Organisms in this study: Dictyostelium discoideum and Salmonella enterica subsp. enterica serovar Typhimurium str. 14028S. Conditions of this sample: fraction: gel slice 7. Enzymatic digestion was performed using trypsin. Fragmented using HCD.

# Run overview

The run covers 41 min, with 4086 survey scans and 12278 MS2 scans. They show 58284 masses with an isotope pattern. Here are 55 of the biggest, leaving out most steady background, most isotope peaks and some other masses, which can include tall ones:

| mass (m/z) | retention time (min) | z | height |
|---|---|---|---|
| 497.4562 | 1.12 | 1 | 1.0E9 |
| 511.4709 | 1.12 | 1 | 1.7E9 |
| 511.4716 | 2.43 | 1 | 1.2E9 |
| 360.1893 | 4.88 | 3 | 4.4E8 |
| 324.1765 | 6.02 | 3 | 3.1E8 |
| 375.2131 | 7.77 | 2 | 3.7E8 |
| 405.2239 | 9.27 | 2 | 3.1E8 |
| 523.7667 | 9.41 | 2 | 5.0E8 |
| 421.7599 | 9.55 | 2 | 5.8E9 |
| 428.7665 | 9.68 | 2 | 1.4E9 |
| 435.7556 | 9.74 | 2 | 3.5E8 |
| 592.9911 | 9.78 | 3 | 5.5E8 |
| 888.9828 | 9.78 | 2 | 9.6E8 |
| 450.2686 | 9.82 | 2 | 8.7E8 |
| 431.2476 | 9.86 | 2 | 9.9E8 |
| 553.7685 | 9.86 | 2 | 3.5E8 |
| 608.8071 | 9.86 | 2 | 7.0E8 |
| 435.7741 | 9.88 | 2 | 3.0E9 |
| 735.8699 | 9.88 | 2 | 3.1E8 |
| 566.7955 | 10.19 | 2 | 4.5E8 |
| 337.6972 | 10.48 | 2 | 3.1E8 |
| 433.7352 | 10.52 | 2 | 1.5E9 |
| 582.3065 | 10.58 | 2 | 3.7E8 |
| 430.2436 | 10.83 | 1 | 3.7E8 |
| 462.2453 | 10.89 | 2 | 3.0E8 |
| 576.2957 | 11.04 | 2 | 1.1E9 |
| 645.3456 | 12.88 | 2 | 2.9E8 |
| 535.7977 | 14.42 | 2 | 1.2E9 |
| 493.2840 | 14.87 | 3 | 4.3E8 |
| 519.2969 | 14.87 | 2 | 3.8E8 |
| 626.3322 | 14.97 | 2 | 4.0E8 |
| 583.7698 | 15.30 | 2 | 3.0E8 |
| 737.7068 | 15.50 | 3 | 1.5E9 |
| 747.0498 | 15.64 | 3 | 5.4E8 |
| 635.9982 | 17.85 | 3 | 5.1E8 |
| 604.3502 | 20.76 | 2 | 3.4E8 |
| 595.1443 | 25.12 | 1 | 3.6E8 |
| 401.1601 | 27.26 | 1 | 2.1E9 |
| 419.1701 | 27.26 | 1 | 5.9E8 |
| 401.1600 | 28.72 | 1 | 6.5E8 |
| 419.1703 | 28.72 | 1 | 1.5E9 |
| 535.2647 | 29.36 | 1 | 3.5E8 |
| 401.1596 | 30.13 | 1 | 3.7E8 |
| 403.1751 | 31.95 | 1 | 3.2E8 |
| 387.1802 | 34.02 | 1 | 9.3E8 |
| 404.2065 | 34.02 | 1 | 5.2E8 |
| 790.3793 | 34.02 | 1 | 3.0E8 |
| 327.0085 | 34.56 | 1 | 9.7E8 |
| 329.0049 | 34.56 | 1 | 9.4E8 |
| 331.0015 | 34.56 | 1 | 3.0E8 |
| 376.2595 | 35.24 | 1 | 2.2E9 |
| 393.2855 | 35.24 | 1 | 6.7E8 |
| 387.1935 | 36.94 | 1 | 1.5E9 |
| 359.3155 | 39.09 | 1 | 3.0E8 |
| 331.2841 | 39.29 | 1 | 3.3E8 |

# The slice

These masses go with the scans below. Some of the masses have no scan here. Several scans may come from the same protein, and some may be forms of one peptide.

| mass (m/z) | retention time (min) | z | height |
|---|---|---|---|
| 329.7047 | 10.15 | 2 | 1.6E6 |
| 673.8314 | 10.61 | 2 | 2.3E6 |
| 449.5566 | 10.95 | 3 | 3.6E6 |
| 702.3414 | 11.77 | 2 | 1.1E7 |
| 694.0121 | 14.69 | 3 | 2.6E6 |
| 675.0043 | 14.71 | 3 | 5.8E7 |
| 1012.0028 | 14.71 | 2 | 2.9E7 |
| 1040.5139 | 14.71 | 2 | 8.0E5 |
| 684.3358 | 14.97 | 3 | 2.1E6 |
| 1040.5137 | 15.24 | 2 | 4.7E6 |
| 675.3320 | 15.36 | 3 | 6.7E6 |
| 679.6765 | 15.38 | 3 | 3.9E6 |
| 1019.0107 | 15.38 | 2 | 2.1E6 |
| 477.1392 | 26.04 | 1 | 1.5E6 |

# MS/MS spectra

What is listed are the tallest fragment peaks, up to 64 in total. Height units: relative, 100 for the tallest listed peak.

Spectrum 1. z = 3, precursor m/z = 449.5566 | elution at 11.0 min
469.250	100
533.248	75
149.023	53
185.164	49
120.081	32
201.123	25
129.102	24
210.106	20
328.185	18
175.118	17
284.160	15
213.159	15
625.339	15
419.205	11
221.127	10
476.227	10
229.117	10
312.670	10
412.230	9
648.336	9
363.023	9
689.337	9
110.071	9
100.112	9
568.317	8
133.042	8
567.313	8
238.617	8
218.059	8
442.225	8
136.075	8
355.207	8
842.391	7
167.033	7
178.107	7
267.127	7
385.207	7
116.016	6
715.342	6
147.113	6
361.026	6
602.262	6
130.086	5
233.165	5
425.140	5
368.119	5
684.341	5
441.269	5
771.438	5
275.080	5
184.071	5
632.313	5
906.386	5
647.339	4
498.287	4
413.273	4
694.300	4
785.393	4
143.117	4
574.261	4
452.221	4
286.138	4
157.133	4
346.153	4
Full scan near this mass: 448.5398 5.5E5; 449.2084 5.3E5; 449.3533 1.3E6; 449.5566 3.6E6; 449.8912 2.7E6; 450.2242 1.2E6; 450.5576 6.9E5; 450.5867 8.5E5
Fragment ions: 469.250 is y5-64, 533.248 is y5, 185.164 is a2, 210.106 is y3^2, 328.185 is b3, 175.118 is y1, 213.159 is b2, 625.339 is y7-64, 419.205 is y3, 476.227 is y4, 412.230 is y4-64, 689.337 is y7, 568.317 is y6-64, 133.042 is Imm-C(cam), 238.617 is y4^2, 355.207 is y3-64, 842.391 is y9-64, 178.107 is y3-64^2, 267.127 is y5^2, 715.342 is b7, 441.269 is b4, 275.080 is GC[Carbamidomethyl]G internal, 632.313 is y6, 906.386 is y9, 498.287 is b5, 413.273 is a4, 286.138 is DIG internal
Likeliest peptide: VIDIGC[Carbamidomethyl]GVGGPM[Oxidation]R (99%)
From: Probable cycloartenol-C-24-methyltransferase 1 (smt1, Q54I98)

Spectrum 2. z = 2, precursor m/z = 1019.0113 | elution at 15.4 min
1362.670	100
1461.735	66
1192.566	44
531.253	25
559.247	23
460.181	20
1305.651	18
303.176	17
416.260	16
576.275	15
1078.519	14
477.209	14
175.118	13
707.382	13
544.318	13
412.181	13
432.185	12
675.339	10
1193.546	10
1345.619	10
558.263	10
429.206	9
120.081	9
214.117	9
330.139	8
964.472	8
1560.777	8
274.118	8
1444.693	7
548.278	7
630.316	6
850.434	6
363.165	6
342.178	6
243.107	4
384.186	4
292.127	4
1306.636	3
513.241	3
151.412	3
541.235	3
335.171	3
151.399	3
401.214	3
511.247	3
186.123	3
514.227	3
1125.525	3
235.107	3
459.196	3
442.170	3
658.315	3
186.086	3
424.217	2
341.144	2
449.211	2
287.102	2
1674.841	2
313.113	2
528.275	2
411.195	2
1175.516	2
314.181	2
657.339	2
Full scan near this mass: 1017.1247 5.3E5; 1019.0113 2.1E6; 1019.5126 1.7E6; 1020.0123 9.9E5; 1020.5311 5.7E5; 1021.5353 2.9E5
Fragment ions: 1362.670 is y11, 1461.735 is y12, 1192.566 is y9, 559.247 is b6-17, 460.181 is b5-17, 1305.651 is y10, 303.176 is y2, 416.260 is y3, 576.275 is b6, 1078.519 is y8, 477.209 is b5, 175.118 is y1, 707.382 is y5, 544.318 is y4, 675.339 is b7, 558.263 is b6-18, 120.081 is Imm-F, 214.117 is NV internal, 330.139 is SGAN internal, 964.472 is y7, 274.118 is b3-18, 1444.693 is y12-17, 548.278 is a6, 850.434 is y6, 363.165 is b4, 342.178 is LNN internal, 243.107 is GAN internal, 292.127 is b3, 335.171 is a4, 186.123 is NV-28 internal, 235.107 is b2, 459.196 is b5-18, 658.315 is b7-17, 186.086 is AN internal, 449.211 is a5, 1674.841 is y14, 657.339 is b7-18
Likeliest peptide: FSGANVVGLNNNE[Methyl]YQIQR (90%)
From: Probable cycloartenol-C-24-methyltransferase 1 (smt1, Q54I98)

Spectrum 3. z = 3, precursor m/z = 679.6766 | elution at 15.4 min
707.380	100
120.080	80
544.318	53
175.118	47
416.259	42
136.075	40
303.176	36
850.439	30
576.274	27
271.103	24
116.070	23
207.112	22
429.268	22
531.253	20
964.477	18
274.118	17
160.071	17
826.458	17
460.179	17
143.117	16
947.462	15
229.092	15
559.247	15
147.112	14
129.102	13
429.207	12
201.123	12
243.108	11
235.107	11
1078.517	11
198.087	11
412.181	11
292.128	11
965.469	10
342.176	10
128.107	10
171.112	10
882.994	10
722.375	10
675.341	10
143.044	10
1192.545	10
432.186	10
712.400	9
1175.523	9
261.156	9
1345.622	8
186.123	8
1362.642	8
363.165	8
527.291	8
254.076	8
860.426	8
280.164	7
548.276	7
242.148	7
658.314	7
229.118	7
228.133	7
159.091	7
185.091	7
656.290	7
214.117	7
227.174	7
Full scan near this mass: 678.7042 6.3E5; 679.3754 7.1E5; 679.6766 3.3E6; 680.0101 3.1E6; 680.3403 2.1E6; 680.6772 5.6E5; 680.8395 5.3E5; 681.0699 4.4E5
The same neutral mass as scan 2, at another charge and at about the same time. The peaks in common include scan 2's y1, y2, y3, y4, y5, y6, y7 and y8.
Fragment ions: 707.380 is y5, 120.080 is Imm-F, 544.318 is y4, 175.118 is y1, 416.259 is y3, 136.075 is Imm-Y, 303.176 is y2, 850.439 is y6, 576.274 is b6, 207.112 is a2, 531.253 is y8-17^2, 964.477 is y7, 274.118 is b3-18, 460.179 is b5-17, 143.117 is GL-28 internal, 947.462 is y7-17, 229.092 is NN internal, 559.247 is b6-17, 243.108 is GAN internal, 235.107 is b2, 1078.517 is y8, 292.128 is b3, 342.176 is LNN internal, 171.112 is GL internal, 722.375 is y12-18^2, 675.341 is b7, 1175.523 is y9-17, 186.123 is NV-28 internal, 363.165 is b4, 527.291 is y4-17, 548.276 is a6, 242.148 is QI internal, 658.314 is b7-17, 228.133 is LN internal, 214.117 is NV internal
Likeliest peptide: FSGANVVGLNNNE[Methyl]YQIQR (90%)
From: Probable cycloartenol-C-24-methyltransferase 1 (smt1, Q54I98)

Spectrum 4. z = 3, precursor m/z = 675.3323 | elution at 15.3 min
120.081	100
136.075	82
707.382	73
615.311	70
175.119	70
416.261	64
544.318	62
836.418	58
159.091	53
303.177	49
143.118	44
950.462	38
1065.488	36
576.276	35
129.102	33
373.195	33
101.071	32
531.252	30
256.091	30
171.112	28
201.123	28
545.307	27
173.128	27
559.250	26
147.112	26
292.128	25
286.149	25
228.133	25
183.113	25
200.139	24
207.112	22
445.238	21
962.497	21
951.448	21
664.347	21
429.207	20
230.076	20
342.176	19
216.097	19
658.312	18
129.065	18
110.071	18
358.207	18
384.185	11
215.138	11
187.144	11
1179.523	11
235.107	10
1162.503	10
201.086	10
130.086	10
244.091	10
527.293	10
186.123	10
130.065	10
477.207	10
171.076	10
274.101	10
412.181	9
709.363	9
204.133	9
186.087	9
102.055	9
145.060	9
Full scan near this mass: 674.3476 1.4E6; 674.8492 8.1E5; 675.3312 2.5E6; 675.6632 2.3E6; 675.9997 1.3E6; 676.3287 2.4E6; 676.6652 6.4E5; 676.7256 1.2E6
Compared with scan 3, the neutral mass is about 13.03 Da lighter. Recurring here: scan 3's b2, b3, b6, y1, y2, y3, y4 and y5. Shifted by that mass: that scan's y7 to 951.448, y8 to 1065.488.
Fragment ions: 120.081 is Imm-F, 136.075 is Imm-Y, 707.382 is y5, 175.119 is y1, 416.261 is y3, 544.318 is y4, 836.418 is y6, 303.177 is y2, 143.118 is GL-28 internal, 1065.488 is y8, 576.276 is b6, 101.071 is Imm-Q, 171.112 is GL internal, 559.250 is b6-17, 292.128 is b3, 286.149 is y2-17, 228.133 is LN internal, 200.139 is LN-28 internal, 207.112 is a2, 951.448 is y7, 230.076 is NN[Deamidated] internal, 342.176 is LNN internal, 216.097 is SGA internal, 658.312 is b7-17, 129.065 is GA internal, 1179.523 is y9, 235.107 is b2, 1162.503 is y9-17, 527.293 is y4-17, 477.207 is b5, 186.087 is AN internal, 102.055 is Imm-E, 145.060 is SG internal
Likeliest peptide: FSGANVVGLNNN[Deamidated]EYQIQR (55%) or FSGANVVGLNN[Deamidated]NEYQIQR (40%)
Positional isomers that this scan does not fully resolve.
From: Probable cycloartenol-C-24-methyltransferase 1 (smt1, Q54I98)

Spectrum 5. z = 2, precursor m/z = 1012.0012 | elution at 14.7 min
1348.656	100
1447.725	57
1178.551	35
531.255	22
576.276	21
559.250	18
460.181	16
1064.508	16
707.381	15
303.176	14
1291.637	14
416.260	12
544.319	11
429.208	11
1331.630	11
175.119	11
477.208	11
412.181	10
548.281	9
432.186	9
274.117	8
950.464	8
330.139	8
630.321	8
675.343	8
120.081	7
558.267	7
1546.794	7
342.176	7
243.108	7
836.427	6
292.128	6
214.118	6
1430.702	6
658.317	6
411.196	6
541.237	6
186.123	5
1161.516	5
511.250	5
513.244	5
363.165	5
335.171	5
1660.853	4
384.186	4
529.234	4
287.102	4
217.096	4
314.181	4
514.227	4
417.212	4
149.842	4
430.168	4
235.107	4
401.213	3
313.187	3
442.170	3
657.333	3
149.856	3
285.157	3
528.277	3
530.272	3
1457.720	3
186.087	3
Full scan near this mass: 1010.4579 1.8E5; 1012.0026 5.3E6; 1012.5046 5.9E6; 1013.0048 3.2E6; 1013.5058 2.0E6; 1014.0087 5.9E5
Relative to scan 3, the neutral mass is about 14.02 Da lighter. Recurring here: scan 3's b4, b6, b7, y1, y2, y3, y4 and y5. Shifted by that mass: scan 3's y6 to 836.427, y7 to 950.464, y8 to 1064.508.
Fragment ions: 1348.656 is y11, 1447.725 is y12, 1178.551 is y9, 576.276 is b6, 559.250 is b6-17, 460.181 is b5-17, 1064.508 is y8, 707.381 is y5, 303.176 is y2, 1291.637 is y10, 416.260 is y3, 544.319 is y4, 1331.630 is y11-17, 175.119 is y1, 477.208 is b5, 548.281 is a6, 274.117 is b3-18, 950.464 is y7, 330.139 is SGAN internal, 675.343 is b7, 120.081 is Imm-F, 558.267 is b6-18, 1546.794 is y13, 342.176 is LNN internal, 243.108 is GAN internal, 836.427 is y6, 292.128 is b3, 214.118 is NV internal, 1430.702 is y12-17, 658.317 is b7-17, 186.123 is NV-28 internal, 1161.516 is y9-17, 363.165 is b4, 335.171 is a4, 217.096 is b2-18, 235.107 is b2, 313.187 is NVV internal, 657.333 is b7-18, 285.157 is ANV internal, 186.087 is AN internal
Likeliest peptide: FSGANVVGLNNNEYQIQR (99%)
From: Probable cycloartenol-C-24-methyltransferase 1 (smt1, Q54I98)

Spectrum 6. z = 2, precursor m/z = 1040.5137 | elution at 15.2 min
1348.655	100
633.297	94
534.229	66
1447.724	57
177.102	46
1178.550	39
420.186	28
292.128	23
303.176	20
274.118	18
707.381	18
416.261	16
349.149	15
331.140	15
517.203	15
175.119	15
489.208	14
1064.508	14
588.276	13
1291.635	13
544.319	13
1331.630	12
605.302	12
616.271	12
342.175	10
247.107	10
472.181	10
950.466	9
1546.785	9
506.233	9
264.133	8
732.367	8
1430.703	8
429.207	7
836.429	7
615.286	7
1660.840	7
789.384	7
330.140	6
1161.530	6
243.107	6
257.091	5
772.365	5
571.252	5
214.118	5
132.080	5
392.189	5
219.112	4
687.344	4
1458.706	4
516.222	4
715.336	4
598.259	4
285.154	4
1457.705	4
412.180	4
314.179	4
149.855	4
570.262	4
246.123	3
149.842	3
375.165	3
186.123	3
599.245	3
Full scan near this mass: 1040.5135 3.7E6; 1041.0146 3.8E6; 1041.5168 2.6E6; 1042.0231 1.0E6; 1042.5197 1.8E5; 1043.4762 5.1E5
Fragment ions: 1348.655 is y11, 633.297 is b6, 534.229 is b5, 1447.724 is y12, 177.102 is a1, 1178.550 is y9, 420.186 is b4, 292.128 is b2, 303.176 is y2, 274.118 is b2-18, 707.381 is y5, 416.261 is y3, 349.149 is b3, 331.140 is b3-18, 517.203 is b5-17, 175.119 is y1, 1064.508 is y8, 1291.635 is y10, 544.319 is y4, 1331.630 is y11-17, 605.302 is a6, 616.271 is b6-17, 342.175 is LNN internal, 950.466 is y7, 1546.785 is y13, 506.233 is a5, 264.133 is a2, 732.367 is b7, 1430.703 is y12-17, 836.429 is y6, 615.286 is b6-18, 1660.840 is y14, 789.384 is b8, 330.140 is SGAN internal, 1161.530 is y9-17, 243.107 is GAN internal, 772.365 is b8-17, 214.118 is NV internal, 392.189 is a4, 516.222 is b5-18, 715.336 is b7-17, 285.154 is ANV internal, 186.123 is NV-28 internal
Likeliest peptide: [Carbamidomethyl]-FSGANVVGLNNNEYQIQR (30%) or none of these (70%)
From: Probable cycloartenol-C-24-methyltransferase 1 (smt1, Q54I98), if the peptide is right

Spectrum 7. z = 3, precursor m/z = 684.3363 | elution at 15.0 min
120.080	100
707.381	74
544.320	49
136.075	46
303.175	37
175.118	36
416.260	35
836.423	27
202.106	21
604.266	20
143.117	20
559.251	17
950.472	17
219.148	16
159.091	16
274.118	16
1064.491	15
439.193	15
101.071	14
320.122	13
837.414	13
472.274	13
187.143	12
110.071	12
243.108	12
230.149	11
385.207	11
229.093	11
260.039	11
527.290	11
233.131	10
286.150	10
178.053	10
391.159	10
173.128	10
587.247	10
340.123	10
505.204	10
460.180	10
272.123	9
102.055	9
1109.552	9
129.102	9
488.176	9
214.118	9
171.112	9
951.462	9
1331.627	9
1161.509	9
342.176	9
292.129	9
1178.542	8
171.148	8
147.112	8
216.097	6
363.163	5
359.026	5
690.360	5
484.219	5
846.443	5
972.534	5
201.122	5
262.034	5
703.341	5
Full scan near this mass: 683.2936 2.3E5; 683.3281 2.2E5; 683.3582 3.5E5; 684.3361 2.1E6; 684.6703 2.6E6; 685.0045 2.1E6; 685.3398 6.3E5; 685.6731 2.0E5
Fragment ions: 120.080 is Imm-F, 707.381 is y5, 544.320 is y4, 136.075 is Imm-Y, 303.175 is y2, 175.118 is y1, 416.260 is y3, 836.423 is y6, 604.266 is b6, 143.117 is GL-28 internal, 950.472 is y7, 1064.491 is y8, 101.071 is Imm-Q, 320.122 is b3, 243.108 is GAN internal, 229.093 is NN internal, 527.290 is y4-17, 286.150 is y2-17, 391.159 is b4, 587.247 is b6-17, 505.204 is b5, 102.055 is Imm-E, 488.176 is b5-17, 214.118 is NV internal, 171.112 is GL internal, 1331.627 is y11-17, 1161.509 is y9-17, 342.176 is LNN internal, 292.129 is a3, 1178.542 is y9, 216.097 is SGA internal, 363.163 is a4, 690.360 is y5-17, 703.341 is b7
Likeliest peptide: [Formyl]-FSGANVVGLNNNEYQIQR (30%) or FS[Formyl]GANVVGLNNNEYQIQR (20%) or none of these (50%)
Positional isomers that this scan does not fully resolve.
From: Probable cycloartenol-C-24-methyltransferase 1 (smt1, Q54I98), if the peptide is right

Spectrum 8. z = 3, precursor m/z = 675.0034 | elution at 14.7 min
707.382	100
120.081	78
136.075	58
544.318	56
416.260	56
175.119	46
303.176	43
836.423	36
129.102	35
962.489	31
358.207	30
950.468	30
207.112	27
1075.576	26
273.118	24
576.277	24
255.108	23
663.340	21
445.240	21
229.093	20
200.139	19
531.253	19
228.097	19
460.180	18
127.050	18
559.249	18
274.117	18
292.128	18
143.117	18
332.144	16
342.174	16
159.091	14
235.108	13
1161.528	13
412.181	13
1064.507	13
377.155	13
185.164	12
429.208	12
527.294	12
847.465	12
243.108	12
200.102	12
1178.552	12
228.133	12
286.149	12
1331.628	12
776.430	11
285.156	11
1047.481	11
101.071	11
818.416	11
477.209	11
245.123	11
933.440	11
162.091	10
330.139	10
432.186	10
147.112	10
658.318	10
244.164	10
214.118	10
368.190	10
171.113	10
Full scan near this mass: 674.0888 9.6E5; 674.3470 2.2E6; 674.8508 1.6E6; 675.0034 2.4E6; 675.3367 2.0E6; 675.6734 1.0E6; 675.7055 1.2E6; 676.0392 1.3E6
Same neutral mass as scan 5, in a different charge state and at about the same time. Shared peaks include scan 5's y2, y3, y4, y5, y6, y7, y8 and y9.
Fragment ions: 707.382 is y5, 120.081 is Imm-F, 136.075 is Imm-Y, 544.318 is y4, 416.260 is y3, 175.119 is y1, 303.176 is y2, 836.423 is y6, 950.468 is y7, 207.112 is a2, 576.277 is b6, 229.093 is NN internal, 200.139 is LN-28 internal, 460.180 is b5-17, 559.249 is b6-17, 274.117 is b3-18, 292.128 is b3, 143.117 is GL-28 internal, 342.174 is LNN internal, 235.108 is b2, 1161.528 is y9-17, 1064.507 is y8, 527.294 is y4-17, 243.108 is GAN internal, 1178.552 is y9, 228.133 is LN internal, 286.149 is y2-17, 1331.628 is y11-17, 285.156 is ANV internal, 1047.481 is y8-17, 101.071 is Imm-Q, 818.416 is y6-18, 477.209 is b5, 933.440 is y7-17, 330.139 is SGAN internal, 658.318 is b7-17, 214.118 is NV internal, 171.113 is GL internal
Likeliest peptide: FSGANVVGLNNNEYQIQR (99%)
From: Probable cycloartenol-C-24-methyltransferase 1 (smt1, Q54I98)

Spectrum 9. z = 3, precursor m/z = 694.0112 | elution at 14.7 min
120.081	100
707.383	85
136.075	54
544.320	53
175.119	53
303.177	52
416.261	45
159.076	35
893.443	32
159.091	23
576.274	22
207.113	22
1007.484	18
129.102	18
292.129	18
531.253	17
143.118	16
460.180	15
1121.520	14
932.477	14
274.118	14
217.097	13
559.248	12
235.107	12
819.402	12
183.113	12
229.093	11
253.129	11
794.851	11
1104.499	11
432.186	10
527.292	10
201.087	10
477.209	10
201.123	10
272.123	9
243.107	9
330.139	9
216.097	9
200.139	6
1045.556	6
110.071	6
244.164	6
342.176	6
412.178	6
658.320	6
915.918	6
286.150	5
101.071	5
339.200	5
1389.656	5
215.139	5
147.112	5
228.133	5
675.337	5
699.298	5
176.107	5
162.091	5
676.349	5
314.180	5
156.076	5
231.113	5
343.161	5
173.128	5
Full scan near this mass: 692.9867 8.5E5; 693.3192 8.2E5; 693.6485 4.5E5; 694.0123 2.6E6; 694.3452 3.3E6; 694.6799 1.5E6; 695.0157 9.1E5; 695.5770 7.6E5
Against scan 8, this peptide measures about 57.02 Da heavier. Recurring here: that scan's b3, b5, b6, y1, y2, y3, y4 and y5. Moved by the same mass: scan 8's y6 to 893.443, y7 to 1007.484, y8 to 1121.520.
Fragment ions: 120.081 is Imm-F, 707.383 is y5, 136.075 is Imm-Y, 544.320 is y4, 175.119 is y1, 303.177 is y2, 416.261 is y3, 893.443 is y6, 576.274 is b6, 207.113 is a2, 1007.484 is y7, 292.129 is b3, 460.180 is b5-17, 1121.520 is y8, 274.118 is b3-18, 217.097 is b2-18, 559.248 is b6-17, 235.107 is b2, 229.093 is NN internal, 1104.499 is y8-17, 527.292 is y4-17, 477.209 is b5, 243.107 is GAN internal, 330.139 is SGAN internal, 216.097 is SGA internal, 200.139 is LN-28 internal, 342.176 is LNN internal, 658.320 is b7-17, 286.150 is y2-17, 101.071 is Imm-Q, 228.133 is LN internal, 675.337 is b7
Likeliest peptide: FSGANVVGLNNNE[Carbamidomethyl]YQIQR (90%)
From: Probable cycloartenol-C-24-methyltransferase 1 (smt1, Q54I98)

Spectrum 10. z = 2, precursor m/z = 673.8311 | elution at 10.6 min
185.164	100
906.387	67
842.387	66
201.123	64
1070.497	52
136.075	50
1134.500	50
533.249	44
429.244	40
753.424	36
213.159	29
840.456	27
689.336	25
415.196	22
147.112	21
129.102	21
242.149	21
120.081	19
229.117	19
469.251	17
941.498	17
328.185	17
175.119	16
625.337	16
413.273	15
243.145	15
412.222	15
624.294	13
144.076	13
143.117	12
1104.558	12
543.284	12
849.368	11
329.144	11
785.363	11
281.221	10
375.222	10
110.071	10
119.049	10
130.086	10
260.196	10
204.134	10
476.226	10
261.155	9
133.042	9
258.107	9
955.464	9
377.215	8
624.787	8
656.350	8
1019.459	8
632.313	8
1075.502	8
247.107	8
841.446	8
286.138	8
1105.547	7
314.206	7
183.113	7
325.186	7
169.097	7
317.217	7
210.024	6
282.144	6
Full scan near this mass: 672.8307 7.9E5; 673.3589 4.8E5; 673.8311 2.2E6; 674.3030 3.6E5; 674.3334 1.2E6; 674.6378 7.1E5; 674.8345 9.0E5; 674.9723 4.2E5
The same neutral mass as scan 1, in a different charge state and at about the same time. Recurring here: that scan's b2, b3, y1, y4, y5, y6, y7 and y9.
Fragment ions: 185.164 is a2, 906.387 is y9, 842.387 is y9-64, 1070.497 is y11-64, 1134.500 is y11, 533.249 is y5, 213.159 is b2, 689.336 is y7, 469.251 is y5-64, 328.185 is b3, 175.119 is y1, 625.337 is y7-64, 624.294 is y12^2, 849.368 is y8, 785.363 is y8-64, 476.226 is y4, 133.042 is Imm-C(cam), 1019.459 is y10, 632.313 is y6, 286.138 is DIG internal
Likeliest peptide: VIDIGC[Carbamidomethyl]GVGGPM[Oxidation]R (99%)
From: Probable cycloartenol-C-24-methyltransferase 1 (smt1, Q54I98)

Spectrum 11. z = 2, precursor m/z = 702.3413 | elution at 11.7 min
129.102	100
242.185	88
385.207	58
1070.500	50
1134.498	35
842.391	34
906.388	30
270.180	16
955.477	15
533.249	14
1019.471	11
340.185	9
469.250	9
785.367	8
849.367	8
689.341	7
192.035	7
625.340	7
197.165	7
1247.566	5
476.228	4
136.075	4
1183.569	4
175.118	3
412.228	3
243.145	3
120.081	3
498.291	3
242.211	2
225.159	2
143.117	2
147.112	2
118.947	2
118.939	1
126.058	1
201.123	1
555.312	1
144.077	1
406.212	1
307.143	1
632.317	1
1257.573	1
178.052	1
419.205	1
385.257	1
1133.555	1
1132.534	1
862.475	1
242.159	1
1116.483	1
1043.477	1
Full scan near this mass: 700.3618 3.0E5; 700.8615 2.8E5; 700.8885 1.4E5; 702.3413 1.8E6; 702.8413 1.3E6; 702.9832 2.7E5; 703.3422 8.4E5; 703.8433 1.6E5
Against scan 1, this peptide measures about 57.02 Da heavier. The peaks in common include that scan's y1, y3, y4, y5, y6, y7 and y9. Moved by the same mass: that scan's b2 to 270.180, b3 to 385.207, b4 to 498.291, b5 to 555.312.
Fragment ions: 129.102 is a1, 242.185 is a2, 385.207 is b3, 1070.500 is y11-64, 1134.498 is y11, 842.391 is y9-64, 906.388 is y9, 270.180 is b2, 955.477 is y10-64, 533.249 is y5, 1019.471 is y10, 469.250 is y5-64, 785.367 is y8-64, 849.367 is y8, 689.341 is y7, 625.340 is y7-64, 476.228 is y4, 175.118 is y1, 412.228 is y4-64, 498.291 is b4, 555.312 is b5, 632.317 is y6, 419.205 is y3, 1116.483 is y11-18
Likeliest peptide: [Carbamidomethyl]-VIDIGC[Carbamidomethyl]GVGGPM[Oxidation]R (70%) or none of these (30%)
From: Probable cycloartenol-C-24-methyltransferase 1 (smt1, Q54I98), if the peptide is right

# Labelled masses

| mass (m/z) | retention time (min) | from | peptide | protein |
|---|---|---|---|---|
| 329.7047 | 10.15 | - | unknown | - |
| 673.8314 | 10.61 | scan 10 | VIDIGC[Carbamidomethyl]GVGGPM[Oxidation]R | smt1 |
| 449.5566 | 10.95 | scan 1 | VIDIGC[Carbamidomethyl]GVGGPM[Oxidation]R | smt1 |
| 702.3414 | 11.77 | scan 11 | [Carbamidomethyl]-VIDIGC[Carbamidomethyl]GVGGPM[Oxidation]R (uncertain) | smt1, if the peptide is right |
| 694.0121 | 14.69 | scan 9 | FSGANVVGLNNNE[Carbamidomethyl]YQIQR | smt1 |
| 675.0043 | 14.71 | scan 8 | FSGANVVGLNNNEYQIQR | smt1 |
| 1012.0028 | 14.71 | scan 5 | FSGANVVGLNNNEYQIQR | smt1 |
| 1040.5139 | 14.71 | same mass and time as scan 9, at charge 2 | FSGANVVGLNNNE[Carbamidomethyl]YQIQR | smt1 |
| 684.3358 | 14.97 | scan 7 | [Formyl]-FSGANVVGLNNNEYQIQR (only a guess) | smt1, if the peptide is right |
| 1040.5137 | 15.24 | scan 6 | [Carbamidomethyl]-FSGANVVGLNNNEYQIQR (only a guess) | smt1, if the peptide is right |
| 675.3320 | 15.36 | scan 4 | FSGANVVGLNNN[Deamidated]EYQIQR (site uncertain) | smt1 |
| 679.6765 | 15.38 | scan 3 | FSGANVVGLNNNE[Methyl]YQIQR | smt1 |
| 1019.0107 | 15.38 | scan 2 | FSGANVVGLNNNE[Methyl]YQIQR | smt1 |
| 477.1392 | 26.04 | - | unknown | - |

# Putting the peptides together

- Scans 1, 2, 3, 4, 5, 8, 9 and 10: 2 peptides of Probable cycloartenol-C-24-methyltransferase 1 (smt1, Q54I98). These scans cover residues 115-127 and 132-149 of its 354 residues. Scans 6, 7 and 11 may belong here too.